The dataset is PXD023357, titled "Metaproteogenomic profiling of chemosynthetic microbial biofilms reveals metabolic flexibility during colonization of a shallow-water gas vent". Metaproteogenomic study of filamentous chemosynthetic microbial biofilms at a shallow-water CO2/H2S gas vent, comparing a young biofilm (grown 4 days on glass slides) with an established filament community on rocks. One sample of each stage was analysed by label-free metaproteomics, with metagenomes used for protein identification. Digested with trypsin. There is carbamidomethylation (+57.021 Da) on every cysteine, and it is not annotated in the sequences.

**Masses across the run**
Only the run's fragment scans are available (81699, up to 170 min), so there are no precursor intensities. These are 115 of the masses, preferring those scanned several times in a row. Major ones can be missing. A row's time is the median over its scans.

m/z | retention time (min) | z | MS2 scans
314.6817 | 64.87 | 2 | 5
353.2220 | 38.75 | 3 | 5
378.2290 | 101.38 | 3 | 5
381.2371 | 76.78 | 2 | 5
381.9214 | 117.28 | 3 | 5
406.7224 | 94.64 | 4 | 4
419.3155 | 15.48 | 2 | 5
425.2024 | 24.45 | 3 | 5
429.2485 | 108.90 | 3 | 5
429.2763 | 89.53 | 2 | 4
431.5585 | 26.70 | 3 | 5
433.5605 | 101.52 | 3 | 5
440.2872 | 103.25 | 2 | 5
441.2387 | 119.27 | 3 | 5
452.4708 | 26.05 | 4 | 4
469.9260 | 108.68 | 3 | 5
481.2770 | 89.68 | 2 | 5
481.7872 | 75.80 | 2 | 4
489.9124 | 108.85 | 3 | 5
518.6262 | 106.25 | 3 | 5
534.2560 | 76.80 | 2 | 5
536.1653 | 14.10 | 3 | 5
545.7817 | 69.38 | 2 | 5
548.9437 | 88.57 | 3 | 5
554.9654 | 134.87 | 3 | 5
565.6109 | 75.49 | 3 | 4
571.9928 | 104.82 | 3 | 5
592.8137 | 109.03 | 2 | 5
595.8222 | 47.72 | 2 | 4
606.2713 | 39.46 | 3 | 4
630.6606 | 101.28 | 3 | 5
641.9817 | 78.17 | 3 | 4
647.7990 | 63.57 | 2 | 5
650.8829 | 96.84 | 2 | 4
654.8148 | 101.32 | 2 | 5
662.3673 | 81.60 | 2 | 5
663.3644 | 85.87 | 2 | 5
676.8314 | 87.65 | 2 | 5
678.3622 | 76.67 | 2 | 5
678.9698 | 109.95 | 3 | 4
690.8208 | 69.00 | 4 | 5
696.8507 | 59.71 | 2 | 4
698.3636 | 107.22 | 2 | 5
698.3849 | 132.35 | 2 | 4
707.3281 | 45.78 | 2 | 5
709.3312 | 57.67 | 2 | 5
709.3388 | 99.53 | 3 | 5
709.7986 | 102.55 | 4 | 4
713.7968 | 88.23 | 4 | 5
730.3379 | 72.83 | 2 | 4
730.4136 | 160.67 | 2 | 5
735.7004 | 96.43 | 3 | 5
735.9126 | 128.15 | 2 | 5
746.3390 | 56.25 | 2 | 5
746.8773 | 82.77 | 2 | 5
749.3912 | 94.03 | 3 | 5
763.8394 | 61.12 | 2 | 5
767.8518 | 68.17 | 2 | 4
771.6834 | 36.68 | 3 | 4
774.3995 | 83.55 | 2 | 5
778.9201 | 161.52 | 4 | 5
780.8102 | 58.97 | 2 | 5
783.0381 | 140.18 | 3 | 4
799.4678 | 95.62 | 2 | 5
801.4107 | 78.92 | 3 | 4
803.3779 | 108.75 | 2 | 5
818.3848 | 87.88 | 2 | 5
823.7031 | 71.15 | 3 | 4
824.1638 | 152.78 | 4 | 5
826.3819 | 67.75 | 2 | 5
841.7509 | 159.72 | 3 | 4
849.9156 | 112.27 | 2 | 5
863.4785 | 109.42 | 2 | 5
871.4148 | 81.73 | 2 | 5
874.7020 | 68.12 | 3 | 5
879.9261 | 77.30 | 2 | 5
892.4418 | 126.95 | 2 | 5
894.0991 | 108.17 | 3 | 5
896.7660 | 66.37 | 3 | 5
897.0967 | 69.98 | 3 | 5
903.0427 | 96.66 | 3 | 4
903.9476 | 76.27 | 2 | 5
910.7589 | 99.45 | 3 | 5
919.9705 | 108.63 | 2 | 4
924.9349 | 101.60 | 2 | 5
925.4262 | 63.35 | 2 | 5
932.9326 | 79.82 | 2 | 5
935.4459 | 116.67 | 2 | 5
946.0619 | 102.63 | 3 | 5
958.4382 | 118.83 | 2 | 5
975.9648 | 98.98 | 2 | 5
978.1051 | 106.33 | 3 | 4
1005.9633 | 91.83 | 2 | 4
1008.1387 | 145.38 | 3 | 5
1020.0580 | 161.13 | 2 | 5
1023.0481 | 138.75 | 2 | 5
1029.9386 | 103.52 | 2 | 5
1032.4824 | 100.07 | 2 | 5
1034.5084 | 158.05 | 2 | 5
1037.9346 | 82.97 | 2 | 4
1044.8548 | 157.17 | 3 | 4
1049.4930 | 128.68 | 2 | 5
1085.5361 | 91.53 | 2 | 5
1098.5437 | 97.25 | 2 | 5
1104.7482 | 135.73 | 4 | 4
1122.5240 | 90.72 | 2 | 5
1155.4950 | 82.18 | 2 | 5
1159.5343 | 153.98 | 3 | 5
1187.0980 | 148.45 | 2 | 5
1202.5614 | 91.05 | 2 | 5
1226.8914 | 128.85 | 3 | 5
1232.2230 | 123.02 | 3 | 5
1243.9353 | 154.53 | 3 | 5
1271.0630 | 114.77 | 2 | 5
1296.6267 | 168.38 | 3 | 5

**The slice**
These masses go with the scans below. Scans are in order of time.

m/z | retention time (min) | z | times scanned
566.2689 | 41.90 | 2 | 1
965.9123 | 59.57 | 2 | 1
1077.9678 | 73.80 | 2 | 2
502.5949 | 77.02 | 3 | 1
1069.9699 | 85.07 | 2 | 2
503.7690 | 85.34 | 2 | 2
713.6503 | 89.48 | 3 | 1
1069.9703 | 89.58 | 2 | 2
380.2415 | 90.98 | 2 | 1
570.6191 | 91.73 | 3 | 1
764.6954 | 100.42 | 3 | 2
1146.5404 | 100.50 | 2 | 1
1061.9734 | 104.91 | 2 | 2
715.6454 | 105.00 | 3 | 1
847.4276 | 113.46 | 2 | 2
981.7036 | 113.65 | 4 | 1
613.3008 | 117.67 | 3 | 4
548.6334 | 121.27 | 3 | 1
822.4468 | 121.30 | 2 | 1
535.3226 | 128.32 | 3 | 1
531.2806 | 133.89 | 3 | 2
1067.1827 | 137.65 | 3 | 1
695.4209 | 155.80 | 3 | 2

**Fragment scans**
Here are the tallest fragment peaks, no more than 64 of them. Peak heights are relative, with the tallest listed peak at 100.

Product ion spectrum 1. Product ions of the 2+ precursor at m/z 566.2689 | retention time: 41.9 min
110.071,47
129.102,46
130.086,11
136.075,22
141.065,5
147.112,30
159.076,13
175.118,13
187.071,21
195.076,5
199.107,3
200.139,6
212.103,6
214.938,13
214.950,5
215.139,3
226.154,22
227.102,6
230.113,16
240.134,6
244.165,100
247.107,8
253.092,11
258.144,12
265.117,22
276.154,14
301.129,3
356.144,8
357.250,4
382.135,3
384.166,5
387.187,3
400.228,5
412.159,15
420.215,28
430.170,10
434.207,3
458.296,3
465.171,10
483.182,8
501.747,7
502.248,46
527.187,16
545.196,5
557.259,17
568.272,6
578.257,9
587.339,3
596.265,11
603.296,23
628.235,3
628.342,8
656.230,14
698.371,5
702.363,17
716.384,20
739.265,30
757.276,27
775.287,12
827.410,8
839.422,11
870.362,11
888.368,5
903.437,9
Sequence: EYHDETLPK
Confidence in the match: 0.99
Annotation:
  147.112 y1+
  244.165 y2+
  357.250 y3+
  458.296 y4+
  587.339 y5+
  702.363 y6+
  839.422 y7+
  420.215 y7++
  501.747 y8++
  430.170 b3+
  545.196 b4+
  775.287 b6+
  888.368 b7+
  129.102 y1-H2O+
  130.086 y1-NH3+
  226.154 y2-H2O+
  412.159 b3-H2O+
  527.187 b4-H2O+
  656.230 b5-H2O+
  757.276 b6-H2O+
  870.362 b7-H2O+
  265.117 a2+
  557.259 p-H2O++
  215.139 internal TL
  253.092 internal HD
  301.129 internal YH
  382.135 internal HDE
  483.182 internal HDET
  110.071 H immonium
  136.075 Y immonium

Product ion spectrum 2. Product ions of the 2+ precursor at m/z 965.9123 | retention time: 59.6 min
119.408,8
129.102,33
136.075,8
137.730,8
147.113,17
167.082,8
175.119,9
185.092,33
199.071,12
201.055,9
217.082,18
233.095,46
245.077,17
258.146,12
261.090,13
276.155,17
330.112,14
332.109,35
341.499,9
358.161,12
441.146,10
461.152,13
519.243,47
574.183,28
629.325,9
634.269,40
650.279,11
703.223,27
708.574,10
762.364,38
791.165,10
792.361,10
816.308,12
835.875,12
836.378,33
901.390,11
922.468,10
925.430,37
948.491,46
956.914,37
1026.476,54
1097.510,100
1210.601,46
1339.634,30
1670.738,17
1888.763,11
Sequence: no reliable match

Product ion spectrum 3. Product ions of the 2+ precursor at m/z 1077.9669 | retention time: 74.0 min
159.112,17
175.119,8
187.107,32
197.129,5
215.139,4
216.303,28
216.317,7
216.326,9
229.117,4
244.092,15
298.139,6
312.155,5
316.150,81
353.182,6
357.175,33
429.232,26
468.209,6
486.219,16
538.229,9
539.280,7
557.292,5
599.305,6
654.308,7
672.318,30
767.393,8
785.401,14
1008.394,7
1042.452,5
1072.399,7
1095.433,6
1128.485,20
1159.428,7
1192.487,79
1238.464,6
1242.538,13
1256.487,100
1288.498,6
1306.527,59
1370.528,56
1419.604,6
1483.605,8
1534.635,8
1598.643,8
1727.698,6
Sequence: SVEIQDINPSGSM(+15.99)QDSM(+15.99)ER
Confidence in the match: 0.99
Annotation:
  175.119 y1+
  538.229 y4+
  1072.399 y9+
  1159.428 y10+
  1256.487 y11+
  1370.528 y12+
  1483.605 y13+
  1598.643 y14+
  187.107 b2+
  316.150 b3+
  429.232 b4+
  557.292 b5+
  672.318 b6+
  785.401 b7+
  1095.433 y10-CH4SO+
  1192.487 y11-CH4SO+
  1306.527 y12-CH4SO+
  1534.635 y14-CH4SO+
  298.139 b3-H2O+
  539.280 b5-H2O+
  654.308 b6-H2O+
  767.393 b7-H2O+
  159.112 a2+
  229.117 internal VE
  244.092 internal QD
  357.175 internal IQD
  486.219 internal EIQD

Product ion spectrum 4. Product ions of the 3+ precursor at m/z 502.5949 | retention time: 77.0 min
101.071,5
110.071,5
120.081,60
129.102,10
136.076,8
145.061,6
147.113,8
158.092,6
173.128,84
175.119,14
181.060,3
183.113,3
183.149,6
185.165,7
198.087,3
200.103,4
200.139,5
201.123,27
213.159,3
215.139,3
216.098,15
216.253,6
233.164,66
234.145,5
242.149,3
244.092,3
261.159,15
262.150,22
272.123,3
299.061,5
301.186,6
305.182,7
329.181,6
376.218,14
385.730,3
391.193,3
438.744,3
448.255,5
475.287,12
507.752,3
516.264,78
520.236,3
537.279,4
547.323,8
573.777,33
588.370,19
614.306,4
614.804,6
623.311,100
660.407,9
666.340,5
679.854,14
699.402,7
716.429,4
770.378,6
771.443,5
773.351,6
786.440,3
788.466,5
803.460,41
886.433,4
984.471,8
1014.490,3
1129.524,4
Sequence: FIVDGALNREESR
Confidence in the match: 0.99
Annotation:
  175.119 y1+
  262.150 y2+
  391.193 y3+
  520.236 y4+
  516.264 y9++
  573.777 y10++
  623.311 y11++
  679.854 y12++
  261.159 b2+
  158.092 y1-NH3+
  773.351 y6-NH3+
  886.433 y7-NH3+
  1014.490 y9-NH3+
  507.752 y9-NH3++
  1129.524 y10-NH3+
  614.804 y11-NH3++
  614.306 b11-NH3++
  233.164 a2+
  185.165 internal IV-CO
  213.159 internal IV
  242.149 internal GAL
  244.092 internal DGA
  272.123 internal VDG
  120.081 F immonium

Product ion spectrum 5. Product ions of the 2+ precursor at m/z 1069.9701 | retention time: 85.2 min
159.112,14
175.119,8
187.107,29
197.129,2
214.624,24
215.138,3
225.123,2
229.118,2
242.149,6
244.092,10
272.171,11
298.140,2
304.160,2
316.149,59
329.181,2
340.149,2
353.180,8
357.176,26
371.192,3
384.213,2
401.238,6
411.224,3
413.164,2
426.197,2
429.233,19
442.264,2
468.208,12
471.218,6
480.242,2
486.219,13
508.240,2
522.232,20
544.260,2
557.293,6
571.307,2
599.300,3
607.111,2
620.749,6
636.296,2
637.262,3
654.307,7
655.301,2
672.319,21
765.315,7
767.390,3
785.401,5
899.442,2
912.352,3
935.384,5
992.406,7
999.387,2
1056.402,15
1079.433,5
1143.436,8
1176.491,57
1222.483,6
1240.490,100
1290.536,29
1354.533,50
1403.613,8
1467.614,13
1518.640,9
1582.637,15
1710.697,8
Compared with scan 3, the neutral mass is about 15.99 Da lighter. Recurring here: scan 3's b2+, b3+, b4+, b5+, b6+, b7+ and y1+. Shifted by that mass: that scan's y4+ to 522.232, y9+ to 1056.402, y10+ to 1143.436, y11+ to 1240.490, y12+ to 1354.533.
Sequence: SVEIQDINPSGSM(+15.99)QDSMER
Confidence in the match: 0.99
Annotation:
  175.119 y1+
  304.160 y2+
  522.232 y4+
  637.262 y5+
  765.315 y6+
  912.352 y7+
  999.387 y8+
  1056.402 y9+
  1143.436 y10+
  1240.490 y11+
  620.749 y11++
  1354.533 y12+
  1467.614 y13+
  1582.637 y14+
  1710.697 y15+
  187.107 b2+
  316.149 b3+
  429.233 b4+
  557.293 b5+
  672.319 b6+
  785.401 b7+
  899.442 b8+
  935.384 y8-CH4SO+
  992.406 y9-CH4SO+
  1079.433 y10-CH4SO+
  1176.491 y11-CH4SO+
  1222.483 y11-H2O+
  1290.536 y12-CH4SO+
  1403.613 y13-CH4SO+
  1518.640 y14-CH4SO+
  298.140 b3-H2O+
  411.224 b4-H2O+
  654.307 b6-H2O+
  767.390 b7-H2O+
  159.112 a2+
  401.238 a4+
  229.118 internal VE
  242.149 internal IQ
  244.092 internal QD
  353.180 internal EIQ-H2O
  357.176 internal IQD
  371.192 internal EIQ
  471.218 internal QDIN
  486.219 internal EIQD

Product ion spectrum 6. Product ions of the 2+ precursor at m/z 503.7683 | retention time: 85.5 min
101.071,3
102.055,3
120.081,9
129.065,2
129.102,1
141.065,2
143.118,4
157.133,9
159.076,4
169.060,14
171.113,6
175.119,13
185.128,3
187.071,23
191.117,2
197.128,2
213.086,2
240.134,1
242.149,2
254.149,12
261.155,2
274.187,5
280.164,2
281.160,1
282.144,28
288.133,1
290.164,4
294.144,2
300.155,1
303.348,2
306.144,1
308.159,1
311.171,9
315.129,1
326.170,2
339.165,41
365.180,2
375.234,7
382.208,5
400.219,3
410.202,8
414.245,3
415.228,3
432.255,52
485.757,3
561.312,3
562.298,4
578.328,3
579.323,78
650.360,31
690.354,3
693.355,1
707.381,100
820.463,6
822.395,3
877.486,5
Sequence: EGLGAFGTVR
Confidence in the match: 0.99
Annotation:
  175.119 y1+
  274.187 y2+
  375.234 y3+
  432.255 y4+
  579.323 y5+
  290.164 y5++
  650.360 y6+
  707.381 y7+
  820.463 y8+
  877.486 y9+
  187.071 b2+
  300.155 b3+
  414.245 y4-H2O+
  415.228 y4-NH3+
  561.312 y5-H2O+
  562.298 y5-NH3+
  281.160 y5-H2O++
  690.354 y7-NH3+
  169.060 b2-H2O+
  282.144 b3-H2O+
  339.165 b4-H2O+
  410.202 b5-H2O+
  102.055 a1+
  159.076 a2+
  101.071 internal GA-CO
  129.065 internal GA
  143.118 internal GL-CO
  171.113 internal GL
  242.149 internal LGA
  288.133 internal FGT-H2O
  306.144 internal FGT
  120.081 F immonium

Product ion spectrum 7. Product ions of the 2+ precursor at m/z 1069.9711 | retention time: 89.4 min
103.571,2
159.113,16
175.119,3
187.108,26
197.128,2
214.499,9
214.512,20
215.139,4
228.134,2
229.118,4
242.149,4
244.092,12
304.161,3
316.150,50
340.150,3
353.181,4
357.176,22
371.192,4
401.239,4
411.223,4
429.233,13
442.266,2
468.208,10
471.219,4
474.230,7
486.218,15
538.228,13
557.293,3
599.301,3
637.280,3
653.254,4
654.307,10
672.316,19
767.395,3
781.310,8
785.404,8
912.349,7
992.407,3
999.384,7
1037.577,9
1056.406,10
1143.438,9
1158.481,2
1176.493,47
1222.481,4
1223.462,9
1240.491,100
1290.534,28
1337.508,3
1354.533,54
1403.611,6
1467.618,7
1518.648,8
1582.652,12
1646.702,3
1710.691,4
The same precursor as scan 5, but 4 min later. A modification may sit on another residue here, which would move the fragments between the two sites. Recurring here: scan 5's y8+, y9+, y10+, y11+, y12+, y13+, y14+ and y15+.
Sequence: SVEIQDINPSGSMQDSM(+15.99)ER
Confidence in the match: 0.99
Annotation:
  175.119 y1+
  304.161 y2+
  538.228 y4+
  653.254 y5+
  781.310 y6+
  912.349 y7+
  999.384 y8+
  1056.406 y9+
  1143.438 y10+
  1240.491 y11+
  1354.533 y12+
  1467.618 y13+
  1582.652 y14+
  1710.691 y15+
  187.108 b2+
  316.150 b3+
  429.233 b4+
  557.293 b5+
  672.316 b6+
  785.404 b7+
  474.230 y4-CH4SO+
  992.407 y9-CH4SO+
  1176.493 y11-CH4SO+
  1222.481 y11-H2O+
  1223.462 y11-NH3+
  1290.534 y12-CH4SO+
  1337.508 y12-NH3+
  1403.611 y13-CH4SO+
  1518.648 y14-CH4SO+
  1646.702 y15-CH4SO+
  411.223 b4-H2O+
  654.307 b6-H2O+
  767.395 b7-H2O+
  159.113 a2+
  401.239 a4+
  228.134 internal IN
  229.118 internal VE
  242.149 internal IQ
  244.092 internal QD
  353.181 internal EIQ-H2O
  357.176 internal IQD
  371.192 internal EIQ
  471.219 internal QDIN
  486.218 internal EIQD

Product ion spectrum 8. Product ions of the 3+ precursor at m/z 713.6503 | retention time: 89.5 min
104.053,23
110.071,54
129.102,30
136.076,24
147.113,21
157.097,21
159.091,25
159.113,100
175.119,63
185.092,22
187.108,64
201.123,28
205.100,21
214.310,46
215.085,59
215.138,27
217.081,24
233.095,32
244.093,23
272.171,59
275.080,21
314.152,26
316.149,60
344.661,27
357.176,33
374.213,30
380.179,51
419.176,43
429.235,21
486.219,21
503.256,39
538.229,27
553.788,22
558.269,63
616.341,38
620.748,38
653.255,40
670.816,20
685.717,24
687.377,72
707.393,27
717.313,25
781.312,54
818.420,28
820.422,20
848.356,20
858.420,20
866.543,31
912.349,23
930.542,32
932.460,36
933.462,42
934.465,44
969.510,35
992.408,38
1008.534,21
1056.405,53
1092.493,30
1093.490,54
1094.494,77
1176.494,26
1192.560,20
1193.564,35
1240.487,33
The same neutral mass as scan 7, in a different charge state and at about the same time. Recurring here: that scan's b4+, y1+, y4+, y5+, y6+, y7+, y9+ and y11+.
Sequence: SVEIQDINPSGSMQDSM(+15.99)ER
Confidence in the match: 0.99
Annotation:
  175.119 y1+
  538.229 y4+
  653.255 y5+
  781.312 y6+
  912.349 y7+
  1056.405 y9+
  1240.487 y11+
  620.748 y11++
  187.108 b2+
  316.149 b3+
  429.235 b4+
  717.313 y6-CH4SO+
  848.356 y7-CH4SO+
  992.408 y9-CH4SO+
  1176.494 y11-CH4SO+
  159.113 a2+
  357.176 internal IQD
  486.219 internal EIQD
  104.053 M immonium

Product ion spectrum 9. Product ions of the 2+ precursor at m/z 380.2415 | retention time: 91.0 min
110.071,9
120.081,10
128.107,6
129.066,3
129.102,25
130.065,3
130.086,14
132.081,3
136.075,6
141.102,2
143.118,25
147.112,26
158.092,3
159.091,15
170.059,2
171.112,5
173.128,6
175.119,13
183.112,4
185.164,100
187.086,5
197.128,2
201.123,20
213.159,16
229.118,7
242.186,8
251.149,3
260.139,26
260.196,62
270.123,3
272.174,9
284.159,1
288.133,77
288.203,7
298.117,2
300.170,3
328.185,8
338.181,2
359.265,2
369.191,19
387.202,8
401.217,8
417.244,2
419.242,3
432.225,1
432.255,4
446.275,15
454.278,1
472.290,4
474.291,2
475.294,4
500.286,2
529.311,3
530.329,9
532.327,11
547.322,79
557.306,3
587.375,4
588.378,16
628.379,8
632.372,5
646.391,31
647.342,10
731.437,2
Sequence: no reliable match

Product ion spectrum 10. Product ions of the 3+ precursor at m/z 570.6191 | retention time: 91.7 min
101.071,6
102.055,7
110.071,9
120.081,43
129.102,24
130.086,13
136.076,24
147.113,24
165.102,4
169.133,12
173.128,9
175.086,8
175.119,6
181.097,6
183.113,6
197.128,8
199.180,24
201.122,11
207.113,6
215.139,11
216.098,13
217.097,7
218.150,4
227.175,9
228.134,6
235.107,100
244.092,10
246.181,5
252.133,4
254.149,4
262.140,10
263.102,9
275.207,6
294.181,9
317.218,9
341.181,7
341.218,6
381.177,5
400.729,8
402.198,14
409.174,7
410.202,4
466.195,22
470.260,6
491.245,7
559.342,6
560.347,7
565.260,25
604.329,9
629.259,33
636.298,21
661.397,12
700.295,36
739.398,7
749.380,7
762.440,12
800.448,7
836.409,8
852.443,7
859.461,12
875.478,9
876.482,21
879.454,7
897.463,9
Sequence: IINEPTAASLAYGM(+15.99)DK
Confidence in the match: 0.99
Annotation:
  147.113 y1+
  262.140 y2+
  409.174 y3+
  466.195 y4+
  629.259 y5+
  700.295 y6+
  227.175 b2+
  341.218 b3+
  470.260 b4+
  739.398 b7+
  897.463 b9+
  129.102 y1-H2O+
  130.086 y1-NH3+
  402.198 y4-CH4SO+
  565.260 y5-CH4SO+
  636.298 y6-CH4SO+
  749.380 y7-CH4SO+
  836.409 y8-CH4SO+
  879.454 b9-H2O+
  199.180 a2+
  341.181 internal PTAA
  102.055 E immonium
  136.076 Y immonium

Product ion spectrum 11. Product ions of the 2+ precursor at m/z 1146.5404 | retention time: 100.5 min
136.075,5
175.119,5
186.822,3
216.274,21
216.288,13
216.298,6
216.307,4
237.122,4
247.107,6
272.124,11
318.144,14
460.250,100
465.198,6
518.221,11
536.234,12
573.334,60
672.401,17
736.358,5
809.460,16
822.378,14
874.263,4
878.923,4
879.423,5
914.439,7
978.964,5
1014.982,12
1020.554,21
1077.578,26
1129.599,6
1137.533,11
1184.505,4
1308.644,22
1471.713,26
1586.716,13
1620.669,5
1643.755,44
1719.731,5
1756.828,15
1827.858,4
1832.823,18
Sequence: YTAEALGDYCAGPNHVLPTSR
Confidence in the match: 0.99
Annotation:
  175.119 y1+
  460.250 y4+
  573.334 y5+
  672.401 y6+
  809.460 y7+
  1020.554 y9+
  1077.578 y10+
  1308.644 y12+
  1471.713 y13+
  736.358 y13++
  1643.755 y15+
  822.378 y15++
  1756.828 y16+
  878.923 y16++
  1827.858 y17+
  914.439 y17++
  978.964 y18++
  465.198 b4+
  536.234 b5+
  1620.669 b15+
  1719.731 b16+
  1832.823 b17+
  247.107 b2-H2O+
  318.144 b3-H2O+
  518.221 b5-H2O+
  237.122 a2+
  1137.533 p-H2O++
  272.124 internal AEA
  136.075 Y immonium
  879.423 y16++ 13C

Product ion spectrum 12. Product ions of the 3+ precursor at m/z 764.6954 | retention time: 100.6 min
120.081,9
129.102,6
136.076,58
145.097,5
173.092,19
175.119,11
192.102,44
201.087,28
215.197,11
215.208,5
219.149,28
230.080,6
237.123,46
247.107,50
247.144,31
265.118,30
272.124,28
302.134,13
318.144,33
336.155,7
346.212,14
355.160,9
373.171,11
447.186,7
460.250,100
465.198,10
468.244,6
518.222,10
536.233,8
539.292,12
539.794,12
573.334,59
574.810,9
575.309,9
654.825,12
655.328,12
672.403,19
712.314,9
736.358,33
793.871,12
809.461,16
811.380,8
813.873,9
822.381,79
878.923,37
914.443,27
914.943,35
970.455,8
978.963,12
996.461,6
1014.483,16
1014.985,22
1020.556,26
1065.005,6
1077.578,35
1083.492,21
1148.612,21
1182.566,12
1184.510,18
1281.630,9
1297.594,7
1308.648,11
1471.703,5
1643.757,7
Same neutral mass as scan 11, at another charge and at about the same time. Shared peaks include scan 11's y12+, y13+, y13++, y15+, y15++, y16++, y17++ and y18++.
Sequence: YTAEALGDYCAGPNHVLPTSR
Confidence in the match: 0.99
Annotation:
  175.119 y1+
  460.250 y4+
  573.334 y5+
  672.403 y6+
  809.461 y7+
  1020.556 y9+
  1077.578 y10+
  539.292 y10++
  1148.612 y11+
  574.810 y11++
  1308.648 y12+
  654.825 y12++
  1471.703 y13+
  736.358 y13++
  793.871 y14++
  1643.757 y15+
  822.381 y15++
  878.923 y16++
  914.443 y17++
  978.963 y18++
  1014.483 y19++
  1065.005 y20++
  265.118 b2+
  336.155 b3+
  465.198 b4+
  536.233 b5+
  813.873 y15-NH3++
  970.455 y18-NH3++
  247.107 b2-H2O+
  318.144 b3-H2O+
  447.186 b4-H2O+
  518.222 b5-H2O+
  237.123 a2+
  145.097 internal TA-CO
  173.092 internal TA
  201.087 internal AE
  272.124 internal AEA
  302.134 internal TAE
  373.171 internal TAEA
  136.076 Y immonium
  539.794 y10++ 13C
  575.309 y11++ 13C
  655.328 y12++ 13C
  914.943 y17++ 13C
  1014.985 y19++ 13C

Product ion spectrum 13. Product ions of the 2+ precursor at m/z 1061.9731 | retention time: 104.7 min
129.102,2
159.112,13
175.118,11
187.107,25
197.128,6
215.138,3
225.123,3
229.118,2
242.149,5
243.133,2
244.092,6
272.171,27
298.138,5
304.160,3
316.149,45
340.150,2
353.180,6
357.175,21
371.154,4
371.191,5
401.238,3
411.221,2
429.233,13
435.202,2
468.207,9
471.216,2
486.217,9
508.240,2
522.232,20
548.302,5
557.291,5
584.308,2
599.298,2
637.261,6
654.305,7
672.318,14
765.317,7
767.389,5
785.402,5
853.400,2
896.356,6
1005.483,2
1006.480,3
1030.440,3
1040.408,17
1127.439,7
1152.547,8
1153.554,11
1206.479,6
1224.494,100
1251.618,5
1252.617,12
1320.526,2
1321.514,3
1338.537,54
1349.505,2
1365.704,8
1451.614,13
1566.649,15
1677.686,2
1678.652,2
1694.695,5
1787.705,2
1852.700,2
Relative to scan 5, the neutral mass is about 15.99 Da lighter. Recurring here: that scan's b5+, b6+, b7+, y1+, y2+, y4+, y5+ and y6+. Shifted by that mass: scan 5's y7+ to 896.356, y9+ to 1040.408, y10+ to 1127.439, y11+ to 1224.494, y12+ to 1338.537.
Sequence: SVEIQDINPSGSMQDSMER
Confidence in the match: 0.99
Annotation:
  175.118 y1+
  304.160 y2+
  435.202 y3+
  522.232 y4+
  637.261 y5+
  765.317 y6+
  896.356 y7+
  1040.408 y9+
  1127.439 y10+
  1224.494 y11+
  1338.537 y12+
  1451.614 y13+
  1566.649 y14+
  1694.695 y15+
  187.107 b2+
  316.149 b3+
  429.233 b4+
  557.291 b5+
  672.318 b6+
  785.402 b7+
  1206.479 y11-H2O+
  1320.526 y12-H2O+
  1321.514 y12-NH3+
  1677.686 y15-NH3+
  298.138 b3-H2O+
  411.221 b4-H2O+
  654.305 b6-H2O+
  767.389 b7-H2O+
  159.112 a2+
  401.238 a4+
  215.138 internal EI-CO
  225.123 internal EI-H2O
  229.118 internal VE
  242.149 internal IQ
  243.133 internal EI
  244.092 internal QD
  353.180 internal EIQ-H2O
  357.175 internal IQD
  371.191 internal EIQ
  471.216 internal QDIN
  486.217 internal EIQD

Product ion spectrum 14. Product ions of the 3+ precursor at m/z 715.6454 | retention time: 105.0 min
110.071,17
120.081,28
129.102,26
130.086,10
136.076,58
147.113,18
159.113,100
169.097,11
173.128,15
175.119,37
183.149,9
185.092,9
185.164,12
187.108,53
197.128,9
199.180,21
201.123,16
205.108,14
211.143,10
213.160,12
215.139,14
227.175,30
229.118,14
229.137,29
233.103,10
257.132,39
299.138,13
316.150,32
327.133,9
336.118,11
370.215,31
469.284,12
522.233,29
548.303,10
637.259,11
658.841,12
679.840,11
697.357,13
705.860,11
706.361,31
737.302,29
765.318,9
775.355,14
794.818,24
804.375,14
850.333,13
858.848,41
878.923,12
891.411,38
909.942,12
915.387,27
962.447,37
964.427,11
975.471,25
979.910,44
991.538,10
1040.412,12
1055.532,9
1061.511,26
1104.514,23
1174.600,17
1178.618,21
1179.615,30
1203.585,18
Against scan 13, this peptide measures about 21.98 Da heavier. The peaks in common include that scan's b2+, b3+, y1+, y4+, y5+, y6+ and y9+.
Sequence: SVEIQDINPSGSMQDSMER with a sodium ion in place of a proton (+21.982 Da); the site is not settled
Confidence in the match: 0.90
Annotation:
  175.119 y1+
  522.233 y4+
  637.259 y5+
  765.318 y6+
  1040.412 y9+
  794.818 y14++
  858.848 y15++
  915.387 y16++
  979.910 y17++
  187.108 b2+
  316.150 b3+
  850.333 y15-NH3++
  169.097 b2-H2O+
  159.113 a2+

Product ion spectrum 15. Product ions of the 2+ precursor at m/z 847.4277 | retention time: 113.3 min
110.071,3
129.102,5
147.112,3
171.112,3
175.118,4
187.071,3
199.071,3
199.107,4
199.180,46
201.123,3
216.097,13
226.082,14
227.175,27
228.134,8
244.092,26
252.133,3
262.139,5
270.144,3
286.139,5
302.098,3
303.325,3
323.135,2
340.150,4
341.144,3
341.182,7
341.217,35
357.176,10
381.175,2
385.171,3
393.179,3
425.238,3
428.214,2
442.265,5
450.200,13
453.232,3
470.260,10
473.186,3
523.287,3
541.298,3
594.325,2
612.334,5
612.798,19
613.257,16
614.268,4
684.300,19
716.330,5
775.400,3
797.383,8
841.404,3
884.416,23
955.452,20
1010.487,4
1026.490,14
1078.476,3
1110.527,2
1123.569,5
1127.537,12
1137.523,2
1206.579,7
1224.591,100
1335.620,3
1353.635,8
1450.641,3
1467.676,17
Relative to scan 10, the neutral mass is about 15.99 Da lighter. Recurring here: scan 10's b2+, b3+, b4+, y1+ and y2+. Moved by the same mass: that scan's y3+ to 393.179, y4+ to 450.200, y6+ to 684.300.
Sequence: IINEPTAASLAYGMDK
Confidence in the match: 0.99
Annotation:
  147.112 y1+
  262.139 y2+
  393.179 y3+
  450.200 y4+
  684.300 y6+
  797.383 y7+
  884.416 y8+
  955.452 y9+
  1026.490 y10+
  1127.537 y11+
  1224.591 y12+
  612.798 y12++
  1353.635 y13+
  1467.676 y14+
  227.175 b2+
  341.217 b3+
  470.260 b4+
  129.102 y1-H2O+
  1206.579 y12-H2O+
  1335.620 y13-H2O+
  1450.641 y14-NH3+
  453.232 b4-NH3+
  199.180 a2+
  442.265 a4+
  171.112 internal PT-CO
  199.107 internal PT
  201.123 internal SL
  216.097 internal NE-CO
  226.082 internal NE-H2O
  228.134 internal IN
  244.092 internal NE
  252.133 internal PTA-H2O
  270.144 internal PTA
  323.135 internal NEP-H2O
  341.144 internal NEP
  341.182 internal PTAA
  357.176 internal INE
  428.214 internal PTAAS
  541.298 internal PTAASL

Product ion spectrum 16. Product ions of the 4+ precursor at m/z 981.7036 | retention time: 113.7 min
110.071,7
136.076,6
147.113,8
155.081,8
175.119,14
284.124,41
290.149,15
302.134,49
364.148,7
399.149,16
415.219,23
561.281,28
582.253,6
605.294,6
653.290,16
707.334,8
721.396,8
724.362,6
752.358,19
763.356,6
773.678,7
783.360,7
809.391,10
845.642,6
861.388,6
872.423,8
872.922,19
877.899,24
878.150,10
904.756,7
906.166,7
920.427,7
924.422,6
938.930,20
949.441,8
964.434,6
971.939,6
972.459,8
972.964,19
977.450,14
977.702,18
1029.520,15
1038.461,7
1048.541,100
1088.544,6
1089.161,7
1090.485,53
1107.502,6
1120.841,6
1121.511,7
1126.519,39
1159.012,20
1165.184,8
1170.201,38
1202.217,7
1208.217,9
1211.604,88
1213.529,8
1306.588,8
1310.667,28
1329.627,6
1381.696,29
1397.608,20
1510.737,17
Sequence: ATEIMGGDFTKENLVHPNDDVNKGQSSNDTFPTGMR via the M+1 peak
Confidence in the match: 0.75
Other candidates: ATEIMGGDFTKEN(+0.98)LVHPNDDVNKGQSSNDTFPTGMR, probability 0.15
Either deamidation, or the instrument picked a heavier isotope.
Annotation (top candidate):
  175.119 y1+
  561.281 y5+
  809.391 y7+
  924.422 y8+
  1038.461 y9+
  1397.608 y13+
  763.356 y14++
  1090.485 y20++
  1159.012 y21++
  1107.502 y30+++
  1126.519 y31+++
  1170.201 y32+++
  906.166 y33++++
  302.134 b3+
  415.219 b4+
  872.423 b16++
  1121.511 b31+++
  155.081 b2-H2O+
  284.124 b3-H2O+
  364.148 internal DFT
  110.071 H immonium
  872.922 b16++ 13C

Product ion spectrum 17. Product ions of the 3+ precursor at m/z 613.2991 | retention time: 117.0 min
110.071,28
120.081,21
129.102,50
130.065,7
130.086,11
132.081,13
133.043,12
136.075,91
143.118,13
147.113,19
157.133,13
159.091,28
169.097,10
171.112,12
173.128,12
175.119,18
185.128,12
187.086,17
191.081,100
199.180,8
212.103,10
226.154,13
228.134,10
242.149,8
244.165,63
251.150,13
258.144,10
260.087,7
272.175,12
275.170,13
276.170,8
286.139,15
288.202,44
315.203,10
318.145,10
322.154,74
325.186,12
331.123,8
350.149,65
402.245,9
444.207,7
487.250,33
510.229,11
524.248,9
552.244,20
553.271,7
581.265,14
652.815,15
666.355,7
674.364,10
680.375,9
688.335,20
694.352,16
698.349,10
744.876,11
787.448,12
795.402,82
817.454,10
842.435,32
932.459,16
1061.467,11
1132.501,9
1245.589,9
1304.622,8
Sequence: no confident match

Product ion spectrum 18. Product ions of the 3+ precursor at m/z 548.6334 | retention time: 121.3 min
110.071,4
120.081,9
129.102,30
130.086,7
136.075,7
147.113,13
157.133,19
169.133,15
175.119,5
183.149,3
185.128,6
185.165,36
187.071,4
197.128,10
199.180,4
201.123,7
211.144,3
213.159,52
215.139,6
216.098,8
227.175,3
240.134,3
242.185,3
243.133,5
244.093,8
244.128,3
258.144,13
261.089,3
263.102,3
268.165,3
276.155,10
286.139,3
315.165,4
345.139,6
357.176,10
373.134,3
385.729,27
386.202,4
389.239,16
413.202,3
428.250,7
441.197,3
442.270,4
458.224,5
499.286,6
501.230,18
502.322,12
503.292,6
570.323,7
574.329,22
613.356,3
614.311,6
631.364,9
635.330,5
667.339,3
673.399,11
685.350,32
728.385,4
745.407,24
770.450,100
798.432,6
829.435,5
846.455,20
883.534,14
Sequence: ALKDAADLTNELLEK
Confidence in the match: 0.99
Annotation:
  147.113 y1+
  276.155 y2+
  389.239 y3+
  502.322 y4+
  631.364 y5+
  745.407 y6+
  846.455 y7+
  185.128 b2+
  428.250 b4+
  499.286 b5+
  570.323 b6+
  685.350 b7+
  798.432 b8+
  129.102 y1-H2O+
  130.086 y1-NH3+
  258.144 y2-H2O+
  613.356 y5-H2O+
  728.385 y6-NH3+
  829.435 y7-NH3+
  667.339 b7-H2O+
  157.133 a2+
  315.165 internal KDA
  345.139 internal TNE
  357.176 internal NEL
  373.134 internal DAAD
  386.202 internal KDAA
  458.224 internal LTNE

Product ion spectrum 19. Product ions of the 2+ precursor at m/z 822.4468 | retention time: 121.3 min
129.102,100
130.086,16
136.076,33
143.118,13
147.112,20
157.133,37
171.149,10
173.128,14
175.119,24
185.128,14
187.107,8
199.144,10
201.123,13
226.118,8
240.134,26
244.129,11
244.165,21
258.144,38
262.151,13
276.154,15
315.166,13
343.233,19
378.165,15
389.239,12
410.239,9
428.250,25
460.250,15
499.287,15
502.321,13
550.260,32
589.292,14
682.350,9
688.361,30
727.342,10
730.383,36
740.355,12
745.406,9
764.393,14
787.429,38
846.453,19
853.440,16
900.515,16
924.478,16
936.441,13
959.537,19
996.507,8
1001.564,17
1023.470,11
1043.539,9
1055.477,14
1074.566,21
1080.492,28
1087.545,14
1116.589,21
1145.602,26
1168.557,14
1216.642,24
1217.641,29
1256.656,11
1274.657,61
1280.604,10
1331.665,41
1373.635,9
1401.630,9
The same neutral mass as scan 18, at another charge and at about the same time. Shared peaks include scan 18's b4+, b5+, y1+, y2+, y3+, y4+, y6+ and y7+.
Sequence: ALKDAADLTNELLEK
Confidence in the match: 0.99
Annotation:
  147.112 y1+
  276.154 y2+
  389.239 y3+
  502.321 y4+
  745.406 y6+
  846.453 y7+
  959.537 y8+
  1074.566 y9+
  1145.602 y10+
  1216.642 y11+
  1331.665 y12+
  730.383 y13++
  185.128 b2+
  428.250 b4+
  499.287 b5+
  129.102 y1-H2O+
  130.086 y1-NH3+
  258.144 y2-H2O+
  410.239 b4-H2O+
  157.133 a2+
  315.166 internal KDA
  1217.641 y11+ 13C

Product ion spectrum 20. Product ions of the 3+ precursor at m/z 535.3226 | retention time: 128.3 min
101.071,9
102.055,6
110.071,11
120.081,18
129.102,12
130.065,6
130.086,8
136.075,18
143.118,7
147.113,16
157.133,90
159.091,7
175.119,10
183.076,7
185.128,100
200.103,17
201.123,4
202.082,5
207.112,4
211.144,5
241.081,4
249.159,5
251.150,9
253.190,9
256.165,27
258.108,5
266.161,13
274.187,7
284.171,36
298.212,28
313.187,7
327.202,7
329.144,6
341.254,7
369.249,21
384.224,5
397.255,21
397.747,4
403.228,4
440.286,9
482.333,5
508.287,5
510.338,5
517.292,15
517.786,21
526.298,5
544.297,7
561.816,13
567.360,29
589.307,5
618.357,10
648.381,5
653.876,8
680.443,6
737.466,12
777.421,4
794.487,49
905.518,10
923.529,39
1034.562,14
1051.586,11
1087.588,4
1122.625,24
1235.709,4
Sequence: LAIALAQEGGIGIIHK
Confidence in the match: 0.99
Annotation:
  147.113 y1+
  284.171 y2+
  397.255 y3+
  510.338 y4+
  567.360 y5+
  680.443 y6+
  737.466 y7+
  794.487 y8+
  397.747 y8++
  923.529 y9+
  1051.586 y10+
  526.298 y10++
  1122.625 y11+
  561.816 y11++
  1235.709 y12+
  618.357 y12++
  653.876 y13++
  185.128 b2+
  298.212 b3+
  369.249 b4+
  482.333 b5+
  129.102 y1-H2O+
  130.086 y1-NH3+
  266.161 y2-H2O+
  905.518 y9-H2O+
  1034.562 y10-NH3+
  517.292 y10-H2O++
  517.786 y10-NH3++
  157.133 a2+
  341.254 a4+
  200.103 internal AQ
  251.150 internal IH
  256.165 internal AIA
  258.108 internal QE
  313.187 internal LAQ
  329.144 internal AQE
  384.224 internal ALAQ
  101.071 Q immonium
  102.055 E immonium
  110.071 H immonium

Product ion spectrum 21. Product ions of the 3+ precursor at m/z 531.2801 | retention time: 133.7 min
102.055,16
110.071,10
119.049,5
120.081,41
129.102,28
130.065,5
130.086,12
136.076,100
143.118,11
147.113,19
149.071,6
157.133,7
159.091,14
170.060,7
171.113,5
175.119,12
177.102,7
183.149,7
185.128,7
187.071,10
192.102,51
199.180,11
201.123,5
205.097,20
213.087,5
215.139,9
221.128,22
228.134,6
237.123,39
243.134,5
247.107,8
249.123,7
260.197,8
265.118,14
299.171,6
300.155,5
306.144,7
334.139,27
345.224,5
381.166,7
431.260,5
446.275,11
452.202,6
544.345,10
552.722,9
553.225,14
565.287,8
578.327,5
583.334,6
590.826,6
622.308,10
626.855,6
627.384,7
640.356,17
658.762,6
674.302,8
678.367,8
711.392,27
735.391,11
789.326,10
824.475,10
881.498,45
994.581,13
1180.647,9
Sequence: YTFGEIGLAGHWIK
Confidence in the match: 0.99
Annotation:
  147.113 y1+
  260.197 y2+
  446.275 y3+
  583.334 y4+
  640.356 y5+
  711.392 y6+
  824.475 y7+
  881.498 y8+
  994.581 y9+
  1180.647 y11+
  590.826 y11++
  265.118 b2+
  129.102 y1-H2O+
  130.086 y1-NH3+
  247.107 b2-H2O+
  237.123 a2+
  143.118 internal IG-CO
  157.133 internal LA-CO
  171.113 internal IG
  177.102 internal FG-CO
  185.128 internal LA
  187.071 internal GE
  205.097 internal FG
  215.139 internal EI-CO
  221.128 internal TF-CO
  243.134 internal EI
  249.123 internal TF
  299.171 internal GLAG
  300.155 internal GEI
  306.144 internal TFG
  334.139 internal FGE
  381.166 internal GHW
  452.202 internal AGHW
  102.055 E immonium
  110.071 H immonium
  120.081 F immonium
  136.076 Y immonium
  159.091 W immonium

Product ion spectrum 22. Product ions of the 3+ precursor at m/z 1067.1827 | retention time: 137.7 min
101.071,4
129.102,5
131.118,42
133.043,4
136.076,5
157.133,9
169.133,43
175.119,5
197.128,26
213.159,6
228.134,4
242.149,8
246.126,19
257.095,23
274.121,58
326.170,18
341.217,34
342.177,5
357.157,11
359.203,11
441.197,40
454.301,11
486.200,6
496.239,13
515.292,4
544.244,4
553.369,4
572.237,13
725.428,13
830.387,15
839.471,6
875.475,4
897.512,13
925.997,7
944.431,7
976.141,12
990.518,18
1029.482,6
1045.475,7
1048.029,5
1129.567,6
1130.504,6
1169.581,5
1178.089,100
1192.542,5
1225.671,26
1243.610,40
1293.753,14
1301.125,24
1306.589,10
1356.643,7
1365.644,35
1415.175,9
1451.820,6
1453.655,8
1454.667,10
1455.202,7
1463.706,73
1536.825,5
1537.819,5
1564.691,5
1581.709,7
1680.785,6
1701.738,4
Sequence: ICPVEDMPYDETGRPVDICLNPLGVPSR
Confidence in the match: 0.99
Annotation:
  175.119 y1+
  359.203 y3+
  515.292 y5+
  725.428 y7+
  839.471 y8+
  1225.671 y11+
  1536.825 y14+
  875.475 y16++
  925.997 y17++
  990.518 y18++
  1048.029 y19++
  1129.567 y20++
  1178.089 y21++
  1243.610 y22++
  1301.125 y23++
  1365.644 y24++
  1415.175 y25++
  1463.706 y26++
  976.141 y26+++
  1029.482 y27+++
  274.121 b2+
  342.177 y3-NH3+
  1169.581 y21-NH3++
  1356.643 y24-H2O++
  1455.202 y26-NH3++
  246.126 a2+
  169.133 internal PV-CO
  197.128 internal PV
  228.134 internal LN
  326.170 internal PVE
  357.157 internal CPV
  441.197 internal PVED
  486.200 internal CPVE
  572.237 internal PVEDM
  133.043 C(cam) immonium
  136.076 Y immonium
  1537.819 y14+ 13C

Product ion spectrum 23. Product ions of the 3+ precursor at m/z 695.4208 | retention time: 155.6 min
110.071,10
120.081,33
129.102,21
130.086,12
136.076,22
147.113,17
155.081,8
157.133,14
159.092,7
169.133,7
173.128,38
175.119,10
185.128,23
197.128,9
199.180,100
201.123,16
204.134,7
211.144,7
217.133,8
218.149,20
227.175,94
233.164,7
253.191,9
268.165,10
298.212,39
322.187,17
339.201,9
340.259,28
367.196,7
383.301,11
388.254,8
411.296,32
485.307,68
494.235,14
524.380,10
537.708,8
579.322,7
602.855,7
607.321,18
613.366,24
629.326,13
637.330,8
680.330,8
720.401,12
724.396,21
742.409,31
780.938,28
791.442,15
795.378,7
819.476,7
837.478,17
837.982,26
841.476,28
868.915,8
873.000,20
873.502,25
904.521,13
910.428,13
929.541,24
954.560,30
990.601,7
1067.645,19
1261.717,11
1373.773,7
Sequence: LLIALLADGHLLVEGAPGLAK
Confidence in the match: 0.99
Annotation:
  147.113 y1+
  218.149 y2+
  388.254 y4+
  485.307 y5+
  613.366 y7+
  742.409 y8+
  841.476 y9+
  954.560 y10+
  1067.645 y11+
  602.855 y12++
  1261.717 y13+
  724.396 y15++
  780.938 y16++
  837.478 y17++
  873.000 y18++
  929.541 y19++
  227.175 b2+
  340.259 b3+
  411.296 b4+
  524.380 b5+
  129.102 y1-H2O+
  130.086 y1-NH3+
  201.123 y2-NH3+
  199.180 a2+
  383.301 a4+
  155.081 internal PG
  157.133 internal IA-CO
  185.128 internal IA
  268.165 internal PGL
  298.212 internal LIA
  339.201 internal APGL
  110.071 H immonium
  837.982 y17++ 13C
  873.502 y18++ 13C

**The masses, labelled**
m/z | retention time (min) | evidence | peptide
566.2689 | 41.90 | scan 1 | EYHDETLPK
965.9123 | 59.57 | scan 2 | no label
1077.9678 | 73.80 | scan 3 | SVEIQDINPSGSM(+15.99)QDSM(+15.99)ER
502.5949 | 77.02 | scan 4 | FIVDGALNREESR
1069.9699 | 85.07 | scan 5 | SVEIQDINPSGSM(+15.99)QDSMER
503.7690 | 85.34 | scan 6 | EGLGAFGTVR
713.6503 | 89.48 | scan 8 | SVEIQDINPSGSMQDSM(+15.99)ER
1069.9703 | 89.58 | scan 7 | SVEIQDINPSGSMQDSM(+15.99)ER
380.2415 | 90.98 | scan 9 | no label
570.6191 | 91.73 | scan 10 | IINEPTAASLAYGM(+15.99)DK
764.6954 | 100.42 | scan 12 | YTAEALGDYCAGPNHVLPTSR
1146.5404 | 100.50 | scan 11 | YTAEALGDYCAGPNHVLPTSR
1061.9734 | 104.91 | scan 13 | SVEIQDINPSGSMQDSMER
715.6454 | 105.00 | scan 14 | SVEIQDINPSGSMQDSMER with a sodium ion in place of a proton (+21.982 Da); the site is not settled
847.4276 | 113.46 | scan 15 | IINEPTAASLAYGMDK
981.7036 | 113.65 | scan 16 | ATEIMGGDFTKENLVHPNDDVNKGQSSNDTFPTGMR via the M+1 peak (uncertain)
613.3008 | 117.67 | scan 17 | no label
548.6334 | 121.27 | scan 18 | ALKDAADLTNELLEK
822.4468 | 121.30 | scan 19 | ALKDAADLTNELLEK
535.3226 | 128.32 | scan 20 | LAIALAQEGGIGIIHK
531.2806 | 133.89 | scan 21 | YTFGEIGLAGHWIK
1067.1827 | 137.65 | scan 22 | ICPVEDMPYDETGRPVDICLNPLGVPSR
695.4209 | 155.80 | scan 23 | LLIALLADGHLLVEGAPGLAK